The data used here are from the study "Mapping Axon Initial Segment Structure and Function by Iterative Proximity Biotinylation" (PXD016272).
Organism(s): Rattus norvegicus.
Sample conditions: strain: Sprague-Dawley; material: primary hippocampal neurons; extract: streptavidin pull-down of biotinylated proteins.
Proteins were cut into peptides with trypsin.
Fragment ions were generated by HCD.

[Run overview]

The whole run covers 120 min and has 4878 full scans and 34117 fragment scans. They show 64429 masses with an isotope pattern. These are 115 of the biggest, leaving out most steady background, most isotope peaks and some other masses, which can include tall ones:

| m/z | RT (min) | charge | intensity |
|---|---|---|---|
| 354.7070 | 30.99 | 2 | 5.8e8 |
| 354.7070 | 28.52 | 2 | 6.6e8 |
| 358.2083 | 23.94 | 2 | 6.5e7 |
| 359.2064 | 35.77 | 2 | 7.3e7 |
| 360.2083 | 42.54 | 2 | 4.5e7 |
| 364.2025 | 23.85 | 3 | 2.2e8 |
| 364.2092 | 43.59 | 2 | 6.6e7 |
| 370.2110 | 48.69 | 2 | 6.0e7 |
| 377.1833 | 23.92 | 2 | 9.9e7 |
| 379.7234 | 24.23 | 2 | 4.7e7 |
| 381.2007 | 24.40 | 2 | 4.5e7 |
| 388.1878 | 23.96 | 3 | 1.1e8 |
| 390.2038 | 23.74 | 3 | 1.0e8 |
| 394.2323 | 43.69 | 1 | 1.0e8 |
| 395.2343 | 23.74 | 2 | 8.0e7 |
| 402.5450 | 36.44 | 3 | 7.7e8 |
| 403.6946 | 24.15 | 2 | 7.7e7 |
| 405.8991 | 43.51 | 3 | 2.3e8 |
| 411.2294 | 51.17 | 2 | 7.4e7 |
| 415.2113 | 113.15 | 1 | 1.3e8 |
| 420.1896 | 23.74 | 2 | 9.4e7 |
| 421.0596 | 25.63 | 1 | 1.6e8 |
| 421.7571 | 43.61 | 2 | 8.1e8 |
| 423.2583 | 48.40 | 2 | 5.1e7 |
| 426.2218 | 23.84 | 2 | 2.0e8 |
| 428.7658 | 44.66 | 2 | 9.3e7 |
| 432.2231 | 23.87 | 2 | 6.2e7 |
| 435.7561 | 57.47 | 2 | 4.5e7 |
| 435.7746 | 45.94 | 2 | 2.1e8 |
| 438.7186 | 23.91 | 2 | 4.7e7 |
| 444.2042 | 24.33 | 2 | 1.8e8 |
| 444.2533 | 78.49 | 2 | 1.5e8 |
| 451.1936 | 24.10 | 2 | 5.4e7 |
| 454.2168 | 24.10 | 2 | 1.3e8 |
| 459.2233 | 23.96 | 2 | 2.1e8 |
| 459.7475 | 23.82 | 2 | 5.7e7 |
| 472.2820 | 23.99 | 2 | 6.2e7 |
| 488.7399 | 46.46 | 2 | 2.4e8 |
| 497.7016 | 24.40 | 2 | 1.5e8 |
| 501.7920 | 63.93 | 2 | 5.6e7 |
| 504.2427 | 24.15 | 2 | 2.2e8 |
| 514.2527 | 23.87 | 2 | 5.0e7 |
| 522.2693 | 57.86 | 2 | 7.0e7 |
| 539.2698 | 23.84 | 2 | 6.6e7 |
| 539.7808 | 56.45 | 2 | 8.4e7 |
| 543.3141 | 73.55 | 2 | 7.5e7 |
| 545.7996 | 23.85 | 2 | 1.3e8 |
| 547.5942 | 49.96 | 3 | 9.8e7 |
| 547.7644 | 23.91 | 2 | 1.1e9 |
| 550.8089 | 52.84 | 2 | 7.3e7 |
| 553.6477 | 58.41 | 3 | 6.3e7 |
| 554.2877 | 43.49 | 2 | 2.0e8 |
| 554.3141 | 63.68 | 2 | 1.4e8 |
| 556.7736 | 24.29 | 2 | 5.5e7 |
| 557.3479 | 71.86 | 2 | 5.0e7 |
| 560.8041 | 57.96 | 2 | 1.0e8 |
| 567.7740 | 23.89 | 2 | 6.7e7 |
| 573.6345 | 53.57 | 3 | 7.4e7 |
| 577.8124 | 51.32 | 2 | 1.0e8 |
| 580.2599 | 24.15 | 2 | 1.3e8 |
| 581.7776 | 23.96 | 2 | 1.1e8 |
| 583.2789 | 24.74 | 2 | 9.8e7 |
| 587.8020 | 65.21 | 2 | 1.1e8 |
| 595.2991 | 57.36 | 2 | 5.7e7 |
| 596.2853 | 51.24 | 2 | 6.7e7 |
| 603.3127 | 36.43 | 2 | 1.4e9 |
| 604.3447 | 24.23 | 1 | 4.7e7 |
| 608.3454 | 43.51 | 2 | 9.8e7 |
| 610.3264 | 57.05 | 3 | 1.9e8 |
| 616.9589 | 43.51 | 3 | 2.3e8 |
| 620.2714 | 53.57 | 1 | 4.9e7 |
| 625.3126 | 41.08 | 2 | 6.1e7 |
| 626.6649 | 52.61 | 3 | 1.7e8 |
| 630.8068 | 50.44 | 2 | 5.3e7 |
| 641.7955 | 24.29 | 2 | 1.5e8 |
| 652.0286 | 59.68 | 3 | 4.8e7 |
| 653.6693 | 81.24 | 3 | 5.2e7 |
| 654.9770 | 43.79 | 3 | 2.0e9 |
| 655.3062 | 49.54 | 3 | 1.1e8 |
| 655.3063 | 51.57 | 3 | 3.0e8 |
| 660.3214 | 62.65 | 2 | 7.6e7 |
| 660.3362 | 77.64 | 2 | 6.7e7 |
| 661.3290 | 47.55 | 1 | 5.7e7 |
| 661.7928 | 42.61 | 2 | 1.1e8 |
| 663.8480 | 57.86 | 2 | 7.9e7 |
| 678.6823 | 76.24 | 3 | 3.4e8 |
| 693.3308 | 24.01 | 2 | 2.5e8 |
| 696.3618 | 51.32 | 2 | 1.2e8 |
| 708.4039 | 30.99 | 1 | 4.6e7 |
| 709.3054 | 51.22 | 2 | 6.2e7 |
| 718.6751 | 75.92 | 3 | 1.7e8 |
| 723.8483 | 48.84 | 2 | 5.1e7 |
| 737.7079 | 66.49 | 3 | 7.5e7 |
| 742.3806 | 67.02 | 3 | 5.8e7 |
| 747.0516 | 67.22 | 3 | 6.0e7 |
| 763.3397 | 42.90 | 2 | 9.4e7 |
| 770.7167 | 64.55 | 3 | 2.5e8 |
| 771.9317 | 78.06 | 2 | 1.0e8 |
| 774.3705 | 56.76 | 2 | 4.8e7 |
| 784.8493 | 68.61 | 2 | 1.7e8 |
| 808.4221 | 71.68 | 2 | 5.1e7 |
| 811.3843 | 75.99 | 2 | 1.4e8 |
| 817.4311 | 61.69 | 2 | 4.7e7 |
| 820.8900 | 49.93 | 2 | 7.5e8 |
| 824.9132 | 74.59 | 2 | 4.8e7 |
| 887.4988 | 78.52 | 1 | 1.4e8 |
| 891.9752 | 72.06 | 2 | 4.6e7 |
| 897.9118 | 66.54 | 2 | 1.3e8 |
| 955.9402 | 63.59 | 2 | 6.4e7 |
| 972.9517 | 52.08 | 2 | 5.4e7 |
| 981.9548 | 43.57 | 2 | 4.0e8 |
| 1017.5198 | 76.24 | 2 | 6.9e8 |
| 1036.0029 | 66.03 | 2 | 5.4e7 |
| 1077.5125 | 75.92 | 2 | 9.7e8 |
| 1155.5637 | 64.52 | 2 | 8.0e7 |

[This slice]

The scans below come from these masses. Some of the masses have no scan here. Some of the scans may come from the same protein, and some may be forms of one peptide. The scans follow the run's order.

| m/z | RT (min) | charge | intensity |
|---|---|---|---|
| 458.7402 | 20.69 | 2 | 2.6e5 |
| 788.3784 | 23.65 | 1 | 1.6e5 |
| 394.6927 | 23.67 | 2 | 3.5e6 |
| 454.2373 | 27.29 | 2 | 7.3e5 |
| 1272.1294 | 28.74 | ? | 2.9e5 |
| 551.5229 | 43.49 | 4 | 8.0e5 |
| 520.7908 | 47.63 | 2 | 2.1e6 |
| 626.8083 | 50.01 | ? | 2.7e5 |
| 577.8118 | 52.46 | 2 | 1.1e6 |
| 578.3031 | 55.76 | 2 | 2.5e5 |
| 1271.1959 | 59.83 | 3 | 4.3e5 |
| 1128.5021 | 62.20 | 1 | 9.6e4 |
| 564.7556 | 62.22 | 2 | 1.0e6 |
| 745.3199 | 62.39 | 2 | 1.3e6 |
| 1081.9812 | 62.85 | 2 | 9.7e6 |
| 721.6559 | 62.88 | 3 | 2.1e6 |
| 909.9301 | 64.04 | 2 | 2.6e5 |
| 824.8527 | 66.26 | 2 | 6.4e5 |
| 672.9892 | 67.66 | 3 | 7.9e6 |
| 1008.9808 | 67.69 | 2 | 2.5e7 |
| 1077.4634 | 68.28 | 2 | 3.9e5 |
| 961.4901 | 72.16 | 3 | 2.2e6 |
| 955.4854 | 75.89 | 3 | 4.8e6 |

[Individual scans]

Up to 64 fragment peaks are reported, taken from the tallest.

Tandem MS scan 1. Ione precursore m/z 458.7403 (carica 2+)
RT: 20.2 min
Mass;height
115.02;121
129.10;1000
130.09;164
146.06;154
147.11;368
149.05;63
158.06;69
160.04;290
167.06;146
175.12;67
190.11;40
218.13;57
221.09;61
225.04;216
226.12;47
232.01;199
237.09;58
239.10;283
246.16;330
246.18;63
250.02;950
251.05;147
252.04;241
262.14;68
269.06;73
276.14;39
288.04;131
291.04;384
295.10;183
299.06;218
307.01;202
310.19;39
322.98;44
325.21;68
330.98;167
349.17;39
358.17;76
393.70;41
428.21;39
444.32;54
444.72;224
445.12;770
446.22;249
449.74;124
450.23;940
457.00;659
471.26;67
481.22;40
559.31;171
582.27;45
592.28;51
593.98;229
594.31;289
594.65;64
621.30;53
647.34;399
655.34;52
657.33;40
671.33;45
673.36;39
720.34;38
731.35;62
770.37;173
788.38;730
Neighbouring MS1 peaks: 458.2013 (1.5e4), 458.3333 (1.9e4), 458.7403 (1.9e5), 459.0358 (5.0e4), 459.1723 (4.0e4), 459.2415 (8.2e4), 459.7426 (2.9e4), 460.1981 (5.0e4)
Sequences that fit: {"KGGDLPSDK": 0.99}
Interpreted peaks: y1-H2O = 129.10, parent-NH3(2+) = 450.23, y8 = 788.38, y1 = 147.11, y4 = 446.22, b8 = 770.37, y5 = 559.31, y1-NH3 = 130.09, parent-H2O(2+) = 449.74, b4 = 358.17, y2 = 262.14, b5 = 471.26, y7 = 731.35, b7 = 655.34, b3-NH3 = 226.12, y3 = 349.17, y4-H2O = 428.21

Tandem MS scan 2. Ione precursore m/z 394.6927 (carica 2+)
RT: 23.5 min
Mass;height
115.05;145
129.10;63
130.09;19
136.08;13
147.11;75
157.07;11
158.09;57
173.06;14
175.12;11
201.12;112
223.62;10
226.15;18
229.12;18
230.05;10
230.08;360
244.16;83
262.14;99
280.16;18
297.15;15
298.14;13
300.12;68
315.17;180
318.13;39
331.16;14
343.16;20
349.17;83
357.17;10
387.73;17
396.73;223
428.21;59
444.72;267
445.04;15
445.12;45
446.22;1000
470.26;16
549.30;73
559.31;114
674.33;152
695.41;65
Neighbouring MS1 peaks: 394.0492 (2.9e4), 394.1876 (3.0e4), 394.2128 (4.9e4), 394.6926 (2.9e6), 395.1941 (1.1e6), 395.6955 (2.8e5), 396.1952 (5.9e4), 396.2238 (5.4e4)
Compared with scan 1, the neutral mass is about 128.10 Da lighter. Recurring here: that scan's y1, y2, y3, y4 and y5. Shifted by that mass: that scan's b4 to 230.08 (b3 here), b5 to 343.16 (b4 here).
Sequences that fit: {"GGDLPSDK": 0.99}
Interpreted peaks: y4 = 446.22, b3 = 230.08, a4 = 315.17, y6 = 674.33, b2 = 115.05, y5 = 559.31, internal DL-CO = 201.12, y2 = 262.14, y3 = 349.17, y1 = 147.11, internal PSD = 300.12, y1-H2O = 129.10, y4-H2O = 428.21, b4 = 343.16, y1-NH3 = 130.09, y5(2+) = 280.16, internal DL = 229.12, internal GD = 173.06, y3-H2O = 331.16, y4(2+) = 223.62, y7-H2O(2+) = 357.17

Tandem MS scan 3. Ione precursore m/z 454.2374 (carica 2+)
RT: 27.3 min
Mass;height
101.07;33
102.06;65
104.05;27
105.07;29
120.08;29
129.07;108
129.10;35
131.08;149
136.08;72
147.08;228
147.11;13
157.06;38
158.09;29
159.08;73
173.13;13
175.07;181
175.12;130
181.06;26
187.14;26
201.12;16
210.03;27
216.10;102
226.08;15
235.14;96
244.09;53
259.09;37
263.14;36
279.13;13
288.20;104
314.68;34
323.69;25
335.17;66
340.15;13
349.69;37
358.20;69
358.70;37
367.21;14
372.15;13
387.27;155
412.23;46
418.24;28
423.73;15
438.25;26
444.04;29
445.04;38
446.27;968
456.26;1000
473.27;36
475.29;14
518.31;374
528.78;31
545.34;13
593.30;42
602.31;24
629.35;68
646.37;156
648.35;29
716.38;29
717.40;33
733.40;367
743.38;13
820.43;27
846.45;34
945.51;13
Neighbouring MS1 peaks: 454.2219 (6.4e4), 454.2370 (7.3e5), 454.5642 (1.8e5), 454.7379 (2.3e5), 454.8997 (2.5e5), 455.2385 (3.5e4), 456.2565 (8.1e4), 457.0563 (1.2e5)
Sequences that fit: {"SSSQMVLR": 0.99}
Interpreted peaks: y4 = 518.31, y6 = 733.40, a2 = 147.08, b2 = 175.07, y5 = 646.37, y3 = 387.27, y1 = 175.12, y2 = 288.20, y6-H2O(2+) = 358.20, y5-NH3 = 629.35, b3-H2O = 244.09, b2-H2O = 157.06, Q immonium = 101.07, y1-NH3 = 158.09, y6-NH3 = 716.38, y7 = 820.43, M immonium = 104.05, y5(2+) = 323.69, y6(2+) = 367.21, b4-H2O = 372.15

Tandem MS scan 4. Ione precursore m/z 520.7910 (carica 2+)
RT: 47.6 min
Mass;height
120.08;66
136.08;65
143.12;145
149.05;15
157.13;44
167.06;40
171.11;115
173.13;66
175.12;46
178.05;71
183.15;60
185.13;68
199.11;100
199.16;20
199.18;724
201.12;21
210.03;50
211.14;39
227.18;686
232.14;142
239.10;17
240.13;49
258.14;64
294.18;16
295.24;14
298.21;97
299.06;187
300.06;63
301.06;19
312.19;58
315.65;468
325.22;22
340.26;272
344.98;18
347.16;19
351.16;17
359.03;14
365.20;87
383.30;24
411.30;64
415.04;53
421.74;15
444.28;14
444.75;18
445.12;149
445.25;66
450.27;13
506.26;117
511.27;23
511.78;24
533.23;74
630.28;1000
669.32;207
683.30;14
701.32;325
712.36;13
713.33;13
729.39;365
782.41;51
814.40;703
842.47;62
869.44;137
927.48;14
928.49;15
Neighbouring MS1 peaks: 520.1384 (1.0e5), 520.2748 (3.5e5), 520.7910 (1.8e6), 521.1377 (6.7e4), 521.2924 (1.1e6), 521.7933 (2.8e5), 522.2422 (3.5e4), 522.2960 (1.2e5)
Sequences that fit: {"LILAPGEDGR": 0.99}
Interpreted peaks: y6 = 630.28, a2 = 199.18, y8 = 814.40, b2 = 227.18, y6(2+) = 315.65, y7 = 701.32, b3 = 340.26, y2 = 232.14, internal ILA = 298.21, y5 = 533.23, internal LA = 185.13, b4 = 411.30, y1 = 175.12, internal LA-CO = 157.13, parent-H2O(2+) = 511.78, a4 = 383.30, y3 = 347.16, y7(2+) = 351.16, y7-H2O = 683.30, y9 = 927.48

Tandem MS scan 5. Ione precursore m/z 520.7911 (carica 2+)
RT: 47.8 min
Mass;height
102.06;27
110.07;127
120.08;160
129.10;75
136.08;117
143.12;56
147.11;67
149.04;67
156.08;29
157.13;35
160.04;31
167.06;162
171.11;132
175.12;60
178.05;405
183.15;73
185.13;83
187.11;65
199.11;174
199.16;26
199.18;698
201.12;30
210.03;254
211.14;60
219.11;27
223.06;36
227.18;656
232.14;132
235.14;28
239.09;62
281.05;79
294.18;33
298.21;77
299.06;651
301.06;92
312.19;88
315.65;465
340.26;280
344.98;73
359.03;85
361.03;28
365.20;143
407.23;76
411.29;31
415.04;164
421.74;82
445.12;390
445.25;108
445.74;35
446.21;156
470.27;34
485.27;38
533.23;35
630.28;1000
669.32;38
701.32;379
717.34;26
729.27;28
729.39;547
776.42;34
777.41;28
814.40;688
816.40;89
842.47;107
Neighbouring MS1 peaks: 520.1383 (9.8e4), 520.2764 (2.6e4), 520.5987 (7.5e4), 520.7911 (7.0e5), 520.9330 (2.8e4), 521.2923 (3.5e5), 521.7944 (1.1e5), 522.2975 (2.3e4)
Same precursor as scan 4 and at about the same time. Shared peaks include that scan's b4, y1, y2, y5, y6, y6(2+), y7 and y8.
Sequences that fit: {"LILAPGEDGR": 0.99}
Interpreted peaks: y6 = 630.28, a2 = 199.18, y8 = 814.40, b2 = 227.18, y6(2+) = 315.65, y7 = 701.32, b3 = 340.26, y2 = 232.14, internal LA = 185.13, internal ILA = 298.21, y1 = 175.12, internal LA-CO = 157.13, y5 = 533.23, b4 = 411.29, E immonium = 102.06

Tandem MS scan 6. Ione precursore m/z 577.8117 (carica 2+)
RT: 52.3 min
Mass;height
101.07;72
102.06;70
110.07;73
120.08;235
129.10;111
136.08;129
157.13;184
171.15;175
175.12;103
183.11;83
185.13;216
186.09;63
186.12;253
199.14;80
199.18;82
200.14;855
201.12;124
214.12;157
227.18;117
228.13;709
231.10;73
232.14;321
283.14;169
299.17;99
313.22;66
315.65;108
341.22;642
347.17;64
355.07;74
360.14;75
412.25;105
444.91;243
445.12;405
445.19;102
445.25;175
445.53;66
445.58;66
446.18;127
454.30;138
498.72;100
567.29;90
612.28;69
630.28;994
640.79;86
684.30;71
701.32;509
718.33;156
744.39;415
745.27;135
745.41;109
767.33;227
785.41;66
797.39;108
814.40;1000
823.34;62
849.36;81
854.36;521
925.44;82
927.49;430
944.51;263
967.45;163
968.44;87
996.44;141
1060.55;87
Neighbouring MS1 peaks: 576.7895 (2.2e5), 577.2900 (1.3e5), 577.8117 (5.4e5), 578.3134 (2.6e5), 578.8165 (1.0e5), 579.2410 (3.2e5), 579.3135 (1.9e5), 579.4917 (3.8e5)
Against scan 5, the neutral mass is about 114.04 Da heavier. Recurring here: scan 5's y1, y2, y6, y6(2+), y7 and y8. Shifted by that mass: that scan's b2 to 341.22 (b3 here), b3 to 454.30 (b4 here).
Sequences that fit: {"NLILAPGEDGR": 0.99}
Interpreted peaks: y8 = 814.40, y6 = 630.28, a2 = 200.14, b2 = 228.13, b3 = 341.22, y7 = 701.32, y9 = 927.49, y2 = 232.14, internal LA = 185.13, internal LA-CO = 157.13, b4 = 454.30, internal LI = 227.18, y6(2+) = 315.65, y1 = 175.12, internal LI-CO = 199.18, y7-NH3 = 684.30, E immonium = 102.06, y6-H2O = 612.28, a3 = 313.22, y3 = 347.17

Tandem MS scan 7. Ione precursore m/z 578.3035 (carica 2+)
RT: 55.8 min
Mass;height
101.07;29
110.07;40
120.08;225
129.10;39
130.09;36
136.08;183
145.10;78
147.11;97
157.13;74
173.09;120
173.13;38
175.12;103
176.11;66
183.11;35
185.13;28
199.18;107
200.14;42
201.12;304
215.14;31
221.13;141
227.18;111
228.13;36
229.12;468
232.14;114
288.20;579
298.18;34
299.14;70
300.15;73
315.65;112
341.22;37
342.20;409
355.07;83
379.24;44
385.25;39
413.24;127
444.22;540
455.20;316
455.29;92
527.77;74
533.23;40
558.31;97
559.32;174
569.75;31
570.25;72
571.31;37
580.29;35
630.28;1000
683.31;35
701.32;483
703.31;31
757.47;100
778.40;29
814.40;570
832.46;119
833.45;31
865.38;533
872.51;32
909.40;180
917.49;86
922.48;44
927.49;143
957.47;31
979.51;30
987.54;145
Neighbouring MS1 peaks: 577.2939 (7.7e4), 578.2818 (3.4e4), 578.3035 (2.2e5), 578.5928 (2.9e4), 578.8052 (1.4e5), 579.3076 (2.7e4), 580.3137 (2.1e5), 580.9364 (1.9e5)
Relative to scan 6, the neutral mass is about 0.98 Da heavier. Recurring here: scan 6's y1, y2, y6, y6(2+), y7, y8 and y9. Moved by the same mass: that scan's b2 to 229.12, b3 to 342.20, b4 to 455.29.
Sequences that fit: {"N(deam)LILAPGEDGR": 0.98}
Interpreted peaks: y6 = 630.28, y8 = 814.40, y7 = 701.32, b2 = 229.12, b3 = 342.20, a2 = 201.12, y9 = 927.49, y2 = 232.14, y6(2+) = 315.65, internal LI = 227.18, internal LI-CO = 199.18, y1 = 175.12, b4 = 455.29, internal LA-CO = 157.13, y5 = 533.23, y7-H2O = 683.31, internal LA = 185.13

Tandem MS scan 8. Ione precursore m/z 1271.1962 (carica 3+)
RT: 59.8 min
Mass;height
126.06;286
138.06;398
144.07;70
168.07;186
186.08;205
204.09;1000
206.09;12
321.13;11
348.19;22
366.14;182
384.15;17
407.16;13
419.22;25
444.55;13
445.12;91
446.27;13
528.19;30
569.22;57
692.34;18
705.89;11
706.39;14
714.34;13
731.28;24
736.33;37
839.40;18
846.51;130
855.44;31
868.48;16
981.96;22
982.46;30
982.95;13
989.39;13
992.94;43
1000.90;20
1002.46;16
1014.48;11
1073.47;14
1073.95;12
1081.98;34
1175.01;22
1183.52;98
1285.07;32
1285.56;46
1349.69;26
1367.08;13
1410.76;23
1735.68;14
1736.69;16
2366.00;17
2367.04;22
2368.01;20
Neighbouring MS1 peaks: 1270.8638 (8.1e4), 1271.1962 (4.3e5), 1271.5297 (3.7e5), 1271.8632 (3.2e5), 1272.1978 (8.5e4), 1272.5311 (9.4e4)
Sequences that fit: {"ITNVSEEDSGEYFC(cam)LASNK plus an N-glycan near 1648 Da; its composition is open, taking the precursor as the M+1 isotope peak": 0.90}
Interpreted peaks: HexNAc oxonium = 204.09, HexNAc fragment oxonium = 138.06, HexNAc-H2O oxonium = 186.08, HexNAc-2H2O oxonium = 168.07, HexHexNAc oxonium = 366.14, Y1(2+) = 1183.52, HexNAc fragment oxonium = 144.07, Y0(2+) = 1081.98, Y2(2+) = 1285.07, Hex2HexNAc oxonium = 528.19, y4 = 419.22, y3 = 348.19, y7 = 839.40, y6 = 692.34, Y1 = 2366.00, y15 M+1 = 1736.69, y8 = 1002.46, y15 = 1735.68

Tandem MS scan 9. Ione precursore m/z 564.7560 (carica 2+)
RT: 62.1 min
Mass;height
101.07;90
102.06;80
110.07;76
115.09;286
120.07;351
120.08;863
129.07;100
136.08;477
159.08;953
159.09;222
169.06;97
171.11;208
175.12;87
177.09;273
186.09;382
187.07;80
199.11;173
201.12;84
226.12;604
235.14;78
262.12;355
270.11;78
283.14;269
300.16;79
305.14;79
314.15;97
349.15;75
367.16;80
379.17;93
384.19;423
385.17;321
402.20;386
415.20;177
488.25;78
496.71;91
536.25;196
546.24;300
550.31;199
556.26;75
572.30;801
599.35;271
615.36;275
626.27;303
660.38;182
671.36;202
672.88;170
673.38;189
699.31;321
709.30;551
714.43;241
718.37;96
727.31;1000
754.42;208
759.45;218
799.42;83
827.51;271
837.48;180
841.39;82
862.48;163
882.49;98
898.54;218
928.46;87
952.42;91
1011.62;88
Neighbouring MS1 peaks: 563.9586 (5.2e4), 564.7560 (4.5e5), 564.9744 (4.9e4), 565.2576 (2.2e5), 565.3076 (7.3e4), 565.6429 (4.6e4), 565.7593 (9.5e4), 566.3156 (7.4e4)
Sequences that fit: {"TPSFMYPQGT": 0.99}
Interpreted peaks: b6 = 727.31, y2-H2O = 159.08, F immonium = 120.08, internal PQ = 226.12, b6-H2O = 709.30, Y immonium = 136.08, y4-H2O = 384.19, y4 = 402.20, internal QG = 186.09, y1 = 120.07, a6 = 699.31, y4-NH3 = 385.17, internal PSFMY = 626.27, b5-H2O = 546.24, y2 = 177.09, internal PQG = 283.14, a2 = 171.11, b4-H2O = 415.20, b2 = 199.11, b8 = 952.42, Q immonium = 101.07, y1-H2O = 102.06, y3 = 305.14

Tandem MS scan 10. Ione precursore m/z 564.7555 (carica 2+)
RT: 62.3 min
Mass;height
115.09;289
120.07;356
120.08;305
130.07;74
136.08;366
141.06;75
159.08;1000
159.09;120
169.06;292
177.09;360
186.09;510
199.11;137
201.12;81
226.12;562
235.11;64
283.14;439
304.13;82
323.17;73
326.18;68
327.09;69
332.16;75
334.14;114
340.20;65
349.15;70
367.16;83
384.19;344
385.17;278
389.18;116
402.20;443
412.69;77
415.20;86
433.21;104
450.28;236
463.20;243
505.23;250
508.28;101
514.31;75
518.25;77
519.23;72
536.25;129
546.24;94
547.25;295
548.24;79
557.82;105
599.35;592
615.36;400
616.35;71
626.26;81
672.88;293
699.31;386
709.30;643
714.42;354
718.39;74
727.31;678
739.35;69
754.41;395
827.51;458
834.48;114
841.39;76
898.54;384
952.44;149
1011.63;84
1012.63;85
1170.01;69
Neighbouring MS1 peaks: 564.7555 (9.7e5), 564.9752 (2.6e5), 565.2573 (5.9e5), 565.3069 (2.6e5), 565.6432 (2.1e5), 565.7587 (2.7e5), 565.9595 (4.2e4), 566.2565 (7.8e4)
The same precursor as scan 9 and at about the same time. Shared peaks include that scan's b2, b6, y1, y2 and y4.
Sequences that fit: {"TPSFMYPQGT": 0.99}
Interpreted peaks: y2-H2O = 159.08, b6 = 727.31, b6-H2O = 709.30, y4 = 402.20, internal PQG = 283.14, a6 = 699.31, Y immonium = 136.08, y2 = 177.09, y1 = 120.07, y4-H2O = 384.19, F immonium = 120.08, y5-H2O = 547.25, y4-NH3 = 385.17, internal PSFM = 463.20, b2 = 199.11, internal YPQ = 389.18, b4 = 433.21, b4-H2O = 415.20, y5-NH3 = 548.24, internal PSF = 332.16

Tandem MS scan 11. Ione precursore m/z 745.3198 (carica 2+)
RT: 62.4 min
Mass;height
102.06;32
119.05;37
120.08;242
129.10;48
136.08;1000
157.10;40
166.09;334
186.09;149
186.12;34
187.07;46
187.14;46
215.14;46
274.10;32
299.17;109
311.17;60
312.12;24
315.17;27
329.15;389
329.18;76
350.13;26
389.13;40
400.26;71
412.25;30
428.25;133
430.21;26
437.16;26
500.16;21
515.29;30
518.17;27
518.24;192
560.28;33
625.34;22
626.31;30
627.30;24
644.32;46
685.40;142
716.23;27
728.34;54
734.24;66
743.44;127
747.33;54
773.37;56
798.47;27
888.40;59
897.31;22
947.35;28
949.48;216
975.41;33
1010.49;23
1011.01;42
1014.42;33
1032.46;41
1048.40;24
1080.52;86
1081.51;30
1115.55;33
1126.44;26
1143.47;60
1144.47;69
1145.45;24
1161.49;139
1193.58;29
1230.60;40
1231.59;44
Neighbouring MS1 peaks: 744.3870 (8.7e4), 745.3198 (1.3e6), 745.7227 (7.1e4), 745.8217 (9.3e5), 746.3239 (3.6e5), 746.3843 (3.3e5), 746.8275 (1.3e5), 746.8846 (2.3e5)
Sequences that fit: {"ITNVSEEDSGEYF": 0.99}
Interpreted peaks: Y immonium = 136.08, y2 = 329.15, y1 = 166.09, F immonium = 120.08, b11 = 1161.49, b4 = 428.25, b3 = 329.18, a4 = 400.26, b11-NH3 = 1144.47, b3-H2O = 311.17, b11-H2O = 1143.47, b8 = 888.40, b7 = 773.37, b2 = 215.14, internal GE = 187.07, b6 = 644.32, a2 = 187.14, b10 = 1032.46, internal EDSG = 389.13, E immonium = 102.06, internal SGE = 274.10, b5 = 515.29, b6-H2O = 626.31, internal TNV = 315.17, internal SGEY = 437.16, internal GEY = 350.13, b6-NH3 = 627.30

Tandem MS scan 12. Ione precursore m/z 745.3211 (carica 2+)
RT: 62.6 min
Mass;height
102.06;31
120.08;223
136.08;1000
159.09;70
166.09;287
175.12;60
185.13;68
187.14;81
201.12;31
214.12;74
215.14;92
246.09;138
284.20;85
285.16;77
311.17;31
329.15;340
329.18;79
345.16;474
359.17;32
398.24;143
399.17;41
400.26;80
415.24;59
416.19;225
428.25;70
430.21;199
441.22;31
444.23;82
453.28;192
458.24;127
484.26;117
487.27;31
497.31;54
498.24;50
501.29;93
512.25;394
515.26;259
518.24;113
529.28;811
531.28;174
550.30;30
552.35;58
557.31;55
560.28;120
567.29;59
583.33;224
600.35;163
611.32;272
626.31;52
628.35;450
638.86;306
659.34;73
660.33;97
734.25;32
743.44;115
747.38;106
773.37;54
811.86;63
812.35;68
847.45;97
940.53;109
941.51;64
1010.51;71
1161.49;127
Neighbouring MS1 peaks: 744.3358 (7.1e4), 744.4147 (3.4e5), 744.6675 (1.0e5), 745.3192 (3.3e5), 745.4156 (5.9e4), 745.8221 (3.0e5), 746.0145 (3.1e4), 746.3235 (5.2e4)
The same precursor as scan 11 and at about the same time. Recurring here: that scan's b2, b3, b4, b7, b11, y1 and y2.
Sequences that fit: {"ITNVSEEDSGEYF": 0.90}
Interpreted peaks: Y immonium = 136.08, y2 = 329.15, y1 = 166.09, F immonium = 120.08, b11 = 1161.49, b2 = 215.14, a2 = 187.14, a4 = 400.26, b3 = 329.18, b4 = 428.25, b7 = 773.37, b6-H2O = 626.31, b3-H2O = 311.17, E immonium = 102.06

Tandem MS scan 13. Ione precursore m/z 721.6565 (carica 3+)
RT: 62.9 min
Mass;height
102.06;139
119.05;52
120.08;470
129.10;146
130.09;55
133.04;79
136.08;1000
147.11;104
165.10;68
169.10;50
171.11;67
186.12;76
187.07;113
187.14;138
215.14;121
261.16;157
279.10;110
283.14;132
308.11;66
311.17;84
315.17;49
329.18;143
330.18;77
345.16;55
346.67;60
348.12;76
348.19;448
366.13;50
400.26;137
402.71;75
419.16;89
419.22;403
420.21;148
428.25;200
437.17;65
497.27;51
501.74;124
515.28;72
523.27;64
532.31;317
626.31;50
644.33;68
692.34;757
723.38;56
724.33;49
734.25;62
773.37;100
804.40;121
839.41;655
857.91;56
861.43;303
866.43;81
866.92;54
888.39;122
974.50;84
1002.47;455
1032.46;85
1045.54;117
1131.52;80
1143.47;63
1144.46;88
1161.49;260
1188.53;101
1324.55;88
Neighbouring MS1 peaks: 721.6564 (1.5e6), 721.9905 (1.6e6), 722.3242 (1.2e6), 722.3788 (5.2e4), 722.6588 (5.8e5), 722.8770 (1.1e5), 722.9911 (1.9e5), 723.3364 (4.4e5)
Relative to scan 12, this peptide measures about 673.32 Da heavier. Recurring here: that scan's b2, b3, b4, b7 and b11. Shifted by that mass: scan 12's y1 to 839.41 (y7 here), y2 to 1002.47 (y8 here).
Sequences that fit: {"ITNVSEEDSGEYFC(cam)LASNK": 0.99}
Interpreted peaks: Y immonium = 136.08, y6 = 692.34, y7 = 839.41, F immonium = 120.08, y8 = 1002.47, y3 = 348.19, y4 = 419.22, y5 = 532.31, b11 = 1161.49, b4 = 428.25, y2 = 261.16, y7(2+) = 420.21, y1-H2O = 129.10, b3 = 329.18, E immonium = 102.06, a2 = 187.14, a4 = 400.26, y8(2+) = 501.74, b8 = 888.39, b2 = 215.14, internal GE = 187.07, y1 = 147.11, y10 = 1188.53, b7 = 773.37, b11-NH3 = 1144.46, b12 = 1324.55, b10 = 1032.46, b3-H2O = 311.17, y9 = 1131.52, C(cam) immonium = 133.04, y3-H2O = 330.18, b5 = 515.28, internal FC(cam) = 308.11, internal SGEY = 437.17, b11-H2O = 1143.47, y6(2+) = 346.67, internal C(cam)LA = 345.16, y1-NH3 = 130.09, b5-H2O = 497.27, b6-H2O = 626.31, internal TNV = 315.17

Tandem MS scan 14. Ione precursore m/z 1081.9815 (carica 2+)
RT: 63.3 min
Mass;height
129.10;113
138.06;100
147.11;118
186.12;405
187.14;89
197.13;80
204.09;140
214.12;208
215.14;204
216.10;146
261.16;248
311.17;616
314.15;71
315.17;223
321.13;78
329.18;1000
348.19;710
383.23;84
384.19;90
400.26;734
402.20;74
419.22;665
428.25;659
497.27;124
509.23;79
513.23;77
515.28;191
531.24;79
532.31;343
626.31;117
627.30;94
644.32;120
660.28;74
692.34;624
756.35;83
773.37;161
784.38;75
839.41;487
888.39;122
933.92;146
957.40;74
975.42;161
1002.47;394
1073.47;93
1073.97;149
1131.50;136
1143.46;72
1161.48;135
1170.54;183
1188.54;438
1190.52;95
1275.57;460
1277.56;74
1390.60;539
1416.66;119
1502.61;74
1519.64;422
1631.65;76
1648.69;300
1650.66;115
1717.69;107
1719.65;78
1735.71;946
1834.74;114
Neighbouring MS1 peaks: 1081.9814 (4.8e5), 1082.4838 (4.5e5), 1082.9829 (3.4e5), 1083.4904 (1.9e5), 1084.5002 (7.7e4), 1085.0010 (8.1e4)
Same neutral mass as scan 13, in a different charge state and at about the same time. Shared peaks include that scan's y2, y3, y4, y5, y6, y7, y8 and y10.
Sequences that fit: {"ITNVSEEDSGEYFC(cam)LASNK": 0.99}
Interpreted peaks: b3 = 329.18, y15 = 1735.71, a4 = 400.26, y3 = 348.19, y4 = 419.22, b4 = 428.25, y6 = 692.34, b3-H2O = 311.17, y12 = 1390.60, y7 = 839.41, y11 = 1275.57, y10 = 1188.54, y13 = 1519.64, internal NV-CO = 186.12, y8 = 1002.47, y5 = 532.31, y14 = 1648.69, y2 = 261.16, internal TNV = 315.17, internal NV = 214.12, b2 = 215.14, b5 = 515.28, b9 = 975.42, b7 = 773.37, parent-NH3(2+) M+1 = 1073.97, internal TN = 216.10, b11 = 1161.48, b5-H2O = 497.27, b8 = 888.39, b6 = 644.32, y1 = 147.11, b6-H2O = 626.31, y1-H2O = 129.10, y15-H2O = 1717.69, b6-NH3 = 627.30, parent-NH3(2+) = 1073.47, a2 = 187.14, b7-NH3 = 756.35, b2-H2O = 197.13, b14 = 1631.65, y4-NH3 = 402.20, y13-NH3 = 1502.61

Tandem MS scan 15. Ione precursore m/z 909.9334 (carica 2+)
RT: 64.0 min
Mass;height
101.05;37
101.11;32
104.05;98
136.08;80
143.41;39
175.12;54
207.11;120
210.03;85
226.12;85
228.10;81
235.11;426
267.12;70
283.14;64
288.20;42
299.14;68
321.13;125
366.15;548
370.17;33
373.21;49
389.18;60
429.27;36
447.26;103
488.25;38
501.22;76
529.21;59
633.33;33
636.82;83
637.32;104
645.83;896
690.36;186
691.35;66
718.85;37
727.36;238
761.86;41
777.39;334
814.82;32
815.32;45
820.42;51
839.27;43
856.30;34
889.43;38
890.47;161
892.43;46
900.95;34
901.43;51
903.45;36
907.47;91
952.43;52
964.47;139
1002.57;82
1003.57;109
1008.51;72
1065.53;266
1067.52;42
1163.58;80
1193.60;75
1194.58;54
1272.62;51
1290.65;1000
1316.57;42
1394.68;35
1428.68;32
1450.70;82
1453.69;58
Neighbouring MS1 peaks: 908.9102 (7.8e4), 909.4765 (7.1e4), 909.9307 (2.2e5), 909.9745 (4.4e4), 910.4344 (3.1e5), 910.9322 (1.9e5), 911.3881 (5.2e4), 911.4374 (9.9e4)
Sequences that fit: {"SFMYPQGTSSSQMVLR": 0.99}
Interpreted peaks: y12 = 1290.65, y12(2+) = 645.83, b3 = 366.15, b2 = 235.11, y10 = 1065.53, y13(2+) = 727.36, a2 = 207.11, y12-NH3(2+) = 637.32, M immonium = 104.05, y8 = 907.47, internal PQ = 226.12, y12-H2O(2+) = 636.82, Y immonium = 136.08, a4 = 501.22, y11 = 1193.60, y9 = 1008.51, internal PQG = 283.14, internal YPQ = 389.18, b4 = 529.21, y1 = 175.12, y2 = 288.20, y13-NH3(2+) = 718.85

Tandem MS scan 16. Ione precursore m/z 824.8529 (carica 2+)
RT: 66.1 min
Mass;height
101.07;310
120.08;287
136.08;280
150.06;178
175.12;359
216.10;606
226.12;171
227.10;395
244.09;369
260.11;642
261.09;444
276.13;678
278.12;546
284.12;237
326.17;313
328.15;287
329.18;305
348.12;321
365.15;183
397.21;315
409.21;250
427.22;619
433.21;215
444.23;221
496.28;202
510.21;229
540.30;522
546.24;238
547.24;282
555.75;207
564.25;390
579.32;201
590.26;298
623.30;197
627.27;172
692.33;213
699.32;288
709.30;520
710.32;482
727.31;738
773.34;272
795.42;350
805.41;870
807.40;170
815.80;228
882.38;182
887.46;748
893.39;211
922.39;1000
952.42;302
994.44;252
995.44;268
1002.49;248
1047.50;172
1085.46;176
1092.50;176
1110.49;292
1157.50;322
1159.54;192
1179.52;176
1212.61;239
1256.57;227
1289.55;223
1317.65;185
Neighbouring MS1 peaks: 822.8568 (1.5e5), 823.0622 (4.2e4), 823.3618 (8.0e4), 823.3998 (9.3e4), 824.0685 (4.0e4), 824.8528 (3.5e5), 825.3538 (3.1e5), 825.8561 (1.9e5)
Relative to scan 9, the neutral mass is about 520.19 Da heavier. Shared peaks include scan 9's b6 and b8. Moved by the same mass: that scan's y4 to 922.39 (y9 here).
Sequences that fit: {"TPSFMYPQGTSSSQM": 0.99}
Interpreted peaks: y9 = 922.39, b6 = 727.31, y2-H2O = 260.11, y2 = 278.12, b6-H2O = 709.30, y2-NH3 = 261.09, b5 = 564.25, y3-NH3 = 348.12, Q immonium = 101.07, b8 = 952.42, b10 = 1110.49, a6 = 699.32, F immonium = 120.08, Y immonium = 136.08, b5-H2O = 546.24, b4 = 433.21, y3 = 365.15, y1 = 150.06, y10 = 1085.46, b11-H2O = 1179.52

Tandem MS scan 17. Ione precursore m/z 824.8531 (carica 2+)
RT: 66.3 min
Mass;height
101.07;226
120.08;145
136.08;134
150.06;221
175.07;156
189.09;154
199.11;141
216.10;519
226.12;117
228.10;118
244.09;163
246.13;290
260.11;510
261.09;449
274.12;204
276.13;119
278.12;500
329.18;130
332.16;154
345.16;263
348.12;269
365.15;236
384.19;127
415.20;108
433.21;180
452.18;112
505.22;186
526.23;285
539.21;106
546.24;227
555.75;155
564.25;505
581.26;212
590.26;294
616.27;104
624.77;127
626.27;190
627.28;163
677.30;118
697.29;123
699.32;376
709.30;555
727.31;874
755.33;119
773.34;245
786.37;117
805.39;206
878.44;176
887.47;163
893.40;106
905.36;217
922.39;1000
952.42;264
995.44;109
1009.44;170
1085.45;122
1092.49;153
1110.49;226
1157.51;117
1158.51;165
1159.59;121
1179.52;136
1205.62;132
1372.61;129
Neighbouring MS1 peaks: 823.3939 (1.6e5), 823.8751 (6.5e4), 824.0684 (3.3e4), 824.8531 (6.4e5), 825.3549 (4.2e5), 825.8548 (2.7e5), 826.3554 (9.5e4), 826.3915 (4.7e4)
Same precursor as scan 16 and at about the same time. The peaks in common include scan 16's b6, b8, b10, y1, y2, y3, y9 and y10.
Sequences that fit: {"TPSFMYPQGTSSSQM": 0.99}
Interpreted peaks: y9 = 922.39, b6 = 727.31, b6-H2O = 709.30, internal SQ = 216.10, y2-H2O = 260.11, b5 = 564.25, y2 = 278.12, y2-NH3 = 261.09, a6 = 699.32, y3-NH3 = 348.12, b8 = 952.42, y3 = 365.15, b5-H2O = 546.24, b10 = 1110.49, Q immonium = 101.07, y1 = 150.06, y9-NH3 = 905.36, internal PSFMY = 626.27, b4 = 433.21, b9 = 1009.44, internal SS = 175.07, internal PSF = 332.16, internal TS = 189.09, b10-H2O = 1092.49, F immonium = 120.08, b2 = 199.11, b11-H2O = 1179.52, Y immonium = 136.08, internal PQGT = 384.19, y7 = 697.29, y10 = 1085.45, internal PQ = 226.12, y4 = 452.18, b4-H2O = 415.20, y5 = 539.21

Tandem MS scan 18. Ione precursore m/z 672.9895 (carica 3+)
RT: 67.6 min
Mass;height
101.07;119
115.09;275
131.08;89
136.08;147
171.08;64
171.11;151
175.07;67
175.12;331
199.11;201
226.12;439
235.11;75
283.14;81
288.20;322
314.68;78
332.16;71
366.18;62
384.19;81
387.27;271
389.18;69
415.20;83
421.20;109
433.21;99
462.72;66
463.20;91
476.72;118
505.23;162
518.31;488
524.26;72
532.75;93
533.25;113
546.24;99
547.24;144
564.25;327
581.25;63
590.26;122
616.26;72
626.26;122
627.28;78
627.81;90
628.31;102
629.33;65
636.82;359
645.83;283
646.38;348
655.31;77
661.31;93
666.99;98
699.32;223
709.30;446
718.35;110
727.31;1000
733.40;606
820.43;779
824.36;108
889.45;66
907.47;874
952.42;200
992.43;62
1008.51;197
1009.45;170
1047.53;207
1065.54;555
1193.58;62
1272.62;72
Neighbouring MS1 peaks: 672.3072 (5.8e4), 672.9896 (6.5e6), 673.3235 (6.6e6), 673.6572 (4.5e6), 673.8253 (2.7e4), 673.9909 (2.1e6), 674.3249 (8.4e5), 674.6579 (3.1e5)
Compared with scan 15, the neutral mass is about 198.09 Da heavier. Shared peaks include scan 15's y1, y2, y8, y9, y10 and y12(2+). Moved by the same mass: scan 15's b2 to 433.21 (b4 here), b3 to 564.25 (b5 here), b4 to 727.31 (b6 here).
Sequences that fit: {"TPSFMYPQGTSSSQMVLR": 0.98}
Interpreted peaks: b6 = 727.31, y8 = 907.47, y7 = 820.43, y6 = 733.40, y10 = 1065.54, y4 = 518.31, b6-H2O = 709.30, internal PQ = 226.12, y12-H2O(2+) = 636.82, y5 = 646.38, y1 = 175.12, b5 = 564.25, y2 = 288.20, y12(2+) = 645.83, y3 = 387.27, a6 = 699.32, y10-H2O = 1047.53, b2 = 199.11, b8 = 952.42, y9 = 1008.51, b9 = 1009.45, a2 = 171.11, Y immonium = 136.08, internal PSFMY = 626.26, Q immonium = 101.07, y13-H2O(2+) = 718.35, b7 = 824.36, b4 = 433.21, b5-H2O = 546.24, parent-H2O(3+) = 666.99, internal PSFM = 463.20, b4-H2O = 415.20, internal PQG = 283.14, internal PQGT = 384.19, internal SF = 235.11, y10-H2O(2+) = 524.26, internal PSF = 332.16, internal YPQ = 389.18, internal SS = 175.07, y8-H2O = 889.45

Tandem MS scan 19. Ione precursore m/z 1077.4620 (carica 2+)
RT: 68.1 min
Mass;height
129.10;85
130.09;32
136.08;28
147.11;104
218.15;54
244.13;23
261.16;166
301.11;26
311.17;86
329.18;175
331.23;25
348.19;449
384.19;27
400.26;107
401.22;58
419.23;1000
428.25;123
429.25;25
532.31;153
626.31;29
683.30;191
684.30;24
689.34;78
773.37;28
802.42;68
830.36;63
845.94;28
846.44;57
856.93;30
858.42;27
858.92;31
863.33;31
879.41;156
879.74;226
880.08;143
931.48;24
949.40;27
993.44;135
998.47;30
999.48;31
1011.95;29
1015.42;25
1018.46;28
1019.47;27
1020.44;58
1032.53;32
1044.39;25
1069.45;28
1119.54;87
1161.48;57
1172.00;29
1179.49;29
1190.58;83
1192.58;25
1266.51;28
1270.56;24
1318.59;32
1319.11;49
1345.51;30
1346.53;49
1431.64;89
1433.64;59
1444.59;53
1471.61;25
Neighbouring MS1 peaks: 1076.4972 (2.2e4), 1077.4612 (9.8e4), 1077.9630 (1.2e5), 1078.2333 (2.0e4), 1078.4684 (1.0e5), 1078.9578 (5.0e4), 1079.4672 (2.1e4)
Relative to scan 13, the neutral mass is about 9.04 Da lighter. The peaks in common include scan 13's b4, b7, b11, y1, y2, y3, y4 and y5. Shifted by that mass: that scan's y6 to 683.30, y7 to 830.36, y8 to 993.44, y10 to 1179.49.
Sequences that fit: {"ITNVSEEDSGEYFC(triox)LASNK": 0.90}
Interpreted peaks: y4 = 419.23, y3 = 348.19, y6 = 683.30, b3 = 329.18, y2 = 261.16, y5 = 532.31, y8 = 993.44, b4 = 428.25, a4 = 400.26, y1 = 147.11, b3-H2O = 311.17, y1-H2O = 129.10, y7 = 830.36, y4-H2O = 401.22, b11 = 1161.48, y1-NH3 = 130.09, y10 = 1179.49, b6-H2O = 626.31, Y immonium = 136.08, b7 = 773.37, b10-NH3 = 1015.42, b13 = 1471.61, y2-NH3 = 244.13

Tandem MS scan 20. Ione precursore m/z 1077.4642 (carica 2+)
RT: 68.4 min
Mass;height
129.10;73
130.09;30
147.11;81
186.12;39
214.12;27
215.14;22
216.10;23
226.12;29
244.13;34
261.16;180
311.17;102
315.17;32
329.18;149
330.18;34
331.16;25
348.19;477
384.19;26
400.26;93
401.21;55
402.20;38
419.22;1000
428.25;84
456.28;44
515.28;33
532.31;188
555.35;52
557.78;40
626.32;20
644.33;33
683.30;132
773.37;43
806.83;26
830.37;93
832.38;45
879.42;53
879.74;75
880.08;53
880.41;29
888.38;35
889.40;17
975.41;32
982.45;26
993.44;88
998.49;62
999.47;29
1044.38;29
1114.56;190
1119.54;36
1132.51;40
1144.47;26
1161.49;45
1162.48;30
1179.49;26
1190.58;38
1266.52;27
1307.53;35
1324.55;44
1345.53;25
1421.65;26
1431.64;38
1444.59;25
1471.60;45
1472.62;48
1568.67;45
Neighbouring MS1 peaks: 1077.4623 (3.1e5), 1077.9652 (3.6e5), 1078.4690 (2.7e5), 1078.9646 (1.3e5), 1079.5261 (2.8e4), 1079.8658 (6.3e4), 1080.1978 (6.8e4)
The same precursor as scan 19 and at about the same time. Shared peaks include that scan's y2, y3, y4, y5, y6, y7, y8 and y10.
Sequences that fit: {"ITNVSEEDSGEYFC(triox)LASNK": 0.90}
Interpreted peaks: y4 = 419.22, y3 = 348.19, y5 = 532.31, y2 = 261.16, b3 = 329.18, y6 = 683.30, b3-H2O = 311.17, y7 = 830.37, a4 = 400.26, y8 = 993.44, b4 = 428.25, y1 = 147.11, y1-H2O = 129.10, y4-H2O = 401.21, b11 = 1161.49, b12 = 1324.55, b7 = 773.37, internal NV-CO = 186.12, y4-NH3 = 402.20, b8 = 888.38, b12-NH3 = 1307.53, y2-NH3 = 244.13, y3-H2O = 330.18, b6 = 644.33, b5 = 515.28, internal TNV = 315.17, y1-NH3 = 130.09, y10-NH3 = 1162.48, y11 = 1266.52, internal NV = 214.12, b11-NH3 = 1144.47, y10 = 1179.49, y3-NH3 = 331.16, internal TN = 216.10, b2 = 215.14, b6-H2O = 626.32

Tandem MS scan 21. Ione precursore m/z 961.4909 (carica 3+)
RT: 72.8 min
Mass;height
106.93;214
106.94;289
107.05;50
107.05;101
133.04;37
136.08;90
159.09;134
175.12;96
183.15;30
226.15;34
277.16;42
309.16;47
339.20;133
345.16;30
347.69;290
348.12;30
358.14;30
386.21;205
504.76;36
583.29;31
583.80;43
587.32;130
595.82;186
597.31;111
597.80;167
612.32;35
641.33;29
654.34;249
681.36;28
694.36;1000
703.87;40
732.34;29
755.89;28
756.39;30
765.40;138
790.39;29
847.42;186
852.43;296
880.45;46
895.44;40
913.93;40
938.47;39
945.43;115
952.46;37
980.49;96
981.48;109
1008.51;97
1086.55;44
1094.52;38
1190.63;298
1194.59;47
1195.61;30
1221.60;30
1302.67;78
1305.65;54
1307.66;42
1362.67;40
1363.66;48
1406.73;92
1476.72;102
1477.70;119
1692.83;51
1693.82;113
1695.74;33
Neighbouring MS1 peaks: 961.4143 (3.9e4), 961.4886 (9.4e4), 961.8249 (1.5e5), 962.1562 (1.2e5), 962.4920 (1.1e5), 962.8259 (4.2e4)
Sequences that fit: {"AN(deam)GNPKPTVQWLVNGDPLQSAPPNPNR": 0.85, "ANGN(deam)PKPTVQWLVNGDPLQSAPPNPNR": 0.10}
Interpreted peaks, taking the likeliest candidate: y6 = 694.36, y11 = 1190.63, y8 = 852.43, y6(2+) = 347.69, b12(2+) = 654.34, y3 = 386.21, y11(2+) = 595.82, b11(2+) = 597.80, y7 = 765.40, W immonium = 159.09, internal PLQ = 339.20, y5 = 597.31, y14 = 1476.72, b10 = 1008.51, y1 = 175.12, y9 = 980.49, b13 = 1406.73, y12 = 1305.65, b16 = 1692.83, internal PPN = 309.16, b11 = 1194.59, b9 = 880.45, b12 = 1307.66, b13(2+) = 703.87, b17(2+) = 895.44, y13 = 1362.67, b10(2+) = 504.76, internal PK = 226.15, b6 = 583.29, b4 = 358.14

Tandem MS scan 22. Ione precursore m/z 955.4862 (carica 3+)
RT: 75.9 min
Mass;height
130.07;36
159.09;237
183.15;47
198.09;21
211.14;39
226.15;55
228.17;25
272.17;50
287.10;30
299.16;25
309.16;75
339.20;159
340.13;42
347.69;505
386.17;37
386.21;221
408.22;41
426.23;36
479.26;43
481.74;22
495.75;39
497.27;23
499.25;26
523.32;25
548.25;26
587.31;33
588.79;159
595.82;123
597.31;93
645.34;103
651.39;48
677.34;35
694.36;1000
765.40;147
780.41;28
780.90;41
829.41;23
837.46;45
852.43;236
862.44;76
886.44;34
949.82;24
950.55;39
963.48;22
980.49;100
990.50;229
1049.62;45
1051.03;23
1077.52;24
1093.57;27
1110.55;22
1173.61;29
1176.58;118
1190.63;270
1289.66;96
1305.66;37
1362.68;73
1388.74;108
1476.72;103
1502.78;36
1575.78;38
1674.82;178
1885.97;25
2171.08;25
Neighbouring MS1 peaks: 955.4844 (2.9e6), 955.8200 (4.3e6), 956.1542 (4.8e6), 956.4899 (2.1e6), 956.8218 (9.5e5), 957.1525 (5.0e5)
Sequences that fit: {"AN(-nh3)GNPKPTVQWLVNGDPLQSAPPNPNR": 0.35, "ANGN(-nh3)PKPTVQWLVNGDPLQSAPPNPNR": 0.35}
Interpreted peaks, taking the likeliest candidate: y6 = 694.36, y6(2+) = 347.69, y11 = 1190.63, W immonium = 159.09, y8 = 852.43, b10 = 990.50, y3 = 386.21, b16 = 1674.82, internal PLQ = 339.20, b11(2+) = 588.79, y7 = 765.40, y11(2+) = 595.82, b11 = 1176.58, b13 = 1388.74, b12(2+) = 645.34, y14 = 1476.72, y9 = 980.49, b12 = 1289.66, y5 = 597.31, b9 = 862.44, internal PPN = 309.16, y13 = 1362.68, internal PK = 226.15, internal PL-CO = 183.15, b4 = 340.13, b15(2+) M+1 = 780.90, b10(2+) = 495.75, internal PL = 211.14, y15 = 1575.78, y12 = 1305.66, internal VNGD = 386.17, internal PTVQ = 426.23, b14 = 1502.78, y6-NH3 = 677.34, b17(2+) = 886.44, internal NGD = 287.10, y11-NH3 = 1173.61, b15(2+) = 780.41, y10 = 1093.57, b6-NH3 = 548.25, y5(2+) = 299.16, b21 = 2171.08, internal PKPTV = 523.32, parent-NH3(3+) = 949.82, b21-NH3(2+) = 1077.52, internal PLQSA = 497.27, y9-H2O(2+) = 481.74, a3 = 198.09

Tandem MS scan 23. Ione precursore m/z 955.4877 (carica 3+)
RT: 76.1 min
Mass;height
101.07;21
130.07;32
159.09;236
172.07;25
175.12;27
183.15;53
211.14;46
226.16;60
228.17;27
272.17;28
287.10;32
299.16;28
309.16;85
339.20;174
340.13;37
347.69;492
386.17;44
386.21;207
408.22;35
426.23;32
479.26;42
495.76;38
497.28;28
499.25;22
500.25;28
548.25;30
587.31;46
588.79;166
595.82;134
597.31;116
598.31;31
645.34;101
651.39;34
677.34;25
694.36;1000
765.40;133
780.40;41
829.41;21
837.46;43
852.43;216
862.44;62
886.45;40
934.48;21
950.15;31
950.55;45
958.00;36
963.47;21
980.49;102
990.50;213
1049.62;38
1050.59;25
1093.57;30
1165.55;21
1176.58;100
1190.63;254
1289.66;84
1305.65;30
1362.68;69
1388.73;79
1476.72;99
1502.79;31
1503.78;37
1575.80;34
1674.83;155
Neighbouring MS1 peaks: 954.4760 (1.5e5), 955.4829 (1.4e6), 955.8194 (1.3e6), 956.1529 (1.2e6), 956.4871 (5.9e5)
Sequences that fit: {"AN(-nh3)GNPKPTVQWLVNGDPLQSAPPNPNR": 0.35, "ANGN(-nh3)PKPTVQWLVNGDPLQSAPPNPNR": 0.35}
Interpreted peaks, taking the likeliest candidate: y6 = 694.36, y6(2+) = 347.69, y11 = 1190.63, W immonium = 159.09, y8 = 852.43, b10 = 990.50, y3 = 386.21, internal PLQ = 339.20, b11(2+) = 588.79, b16 = 1674.83, y11(2+) = 595.82, y7 = 765.40, y5 = 597.31, y9 = 980.49, b12(2+) = 645.34, b11 = 1176.58, y14 = 1476.72, internal PPN = 309.16, b12 = 1289.66, b13 = 1388.73, y13 = 1362.68, b9 = 862.44, internal PK = 226.16, internal PL-CO = 183.15, internal PL = 211.14, y11-NH3(2+) = 587.31, internal VNGD = 386.17, b15(2+) = 780.40, b17(2+) = 886.45, b10(2+) = 495.76, b4 = 340.13, y15 = 1575.80, internal NGD = 287.10, internal PTVQ = 426.23, y10 = 1093.57, b6-NH3 = 548.25, y12 = 1305.65, y5(2+) = 299.16, y4 = 500.25, y1 = 175.12, internal GN = 172.07, y6-NH3 = 677.34, Q immonium = 101.07, b16-NH3(2+) = 829.41, y9-NH3 = 963.47

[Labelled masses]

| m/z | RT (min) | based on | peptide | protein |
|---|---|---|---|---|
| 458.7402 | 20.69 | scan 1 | KGGDLPSDK | Nfasc |
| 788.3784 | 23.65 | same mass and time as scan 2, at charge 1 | GGDLPSDK | Nfasc |
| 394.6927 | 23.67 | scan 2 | GGDLPSDK | Nfasc |
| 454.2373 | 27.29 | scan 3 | SSSQMVLR | Nfasc |
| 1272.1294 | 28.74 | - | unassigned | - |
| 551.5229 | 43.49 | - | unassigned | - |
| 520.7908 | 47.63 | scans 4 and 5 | LILAPGEDGR | Nfasc |
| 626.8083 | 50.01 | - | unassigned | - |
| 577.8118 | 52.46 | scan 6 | NLILAPGEDGR | Nfasc |
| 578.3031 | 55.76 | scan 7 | N(deam)LILAPGEDGR | Nfasc |
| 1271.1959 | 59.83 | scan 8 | ITNVSEEDSGEYFC(cam)LASNK with an N-glycan of about 1648 Da, composition not settled, taking the precursor as the M+1 isotope peak | Nfasc |
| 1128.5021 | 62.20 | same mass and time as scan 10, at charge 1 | TPSFMYPQGT | Nfasc |
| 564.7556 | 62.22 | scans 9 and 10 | TPSFMYPQGT | Nfasc |
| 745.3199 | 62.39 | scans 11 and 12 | ITNVSEEDSGEYF | Nfasc |
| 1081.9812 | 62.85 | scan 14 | ITNVSEEDSGEYFC(cam)LASNK | Nfasc |
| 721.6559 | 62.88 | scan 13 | ITNVSEEDSGEYFC(cam)LASNK | Nfasc |
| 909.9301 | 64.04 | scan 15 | SFMYPQGTSSSQMVLR | Nfasc |
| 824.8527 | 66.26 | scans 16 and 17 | TPSFMYPQGTSSSQM | Nfasc |
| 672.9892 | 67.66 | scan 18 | TPSFMYPQGTSSSQMVLR | Nfasc |
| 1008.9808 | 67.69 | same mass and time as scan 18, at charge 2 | TPSFMYPQGTSSSQMVLR | Nfasc |
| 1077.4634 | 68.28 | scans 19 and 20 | ITNVSEEDSGEYFC(triox)LASNK | Nfasc |
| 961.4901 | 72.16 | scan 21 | AN(deam)GNPKPTVQWLVNGDPLQSAPPNPNR (site uncertain) | Nfasc |
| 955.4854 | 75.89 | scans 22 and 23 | AN(-nh3)GNPKPTVQWLVNGDPLQSAPPNPNR (only a guess) | Nfasc, if the peptide is right |

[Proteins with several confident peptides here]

- Scans 1, 2, 3, 4, 5, 6, 7, 8, 9, 10, 11, 12, 13, 14, 15, 16, 17, 18, 19, 20 and 21: 12 peptides of Neurofascin (Nfasc, P97685). These scans cover residues 243-260, 283-291, 303-321, 345-355 and 360-386 of its 1240 residues. Scans 22 and 23 may belong here too.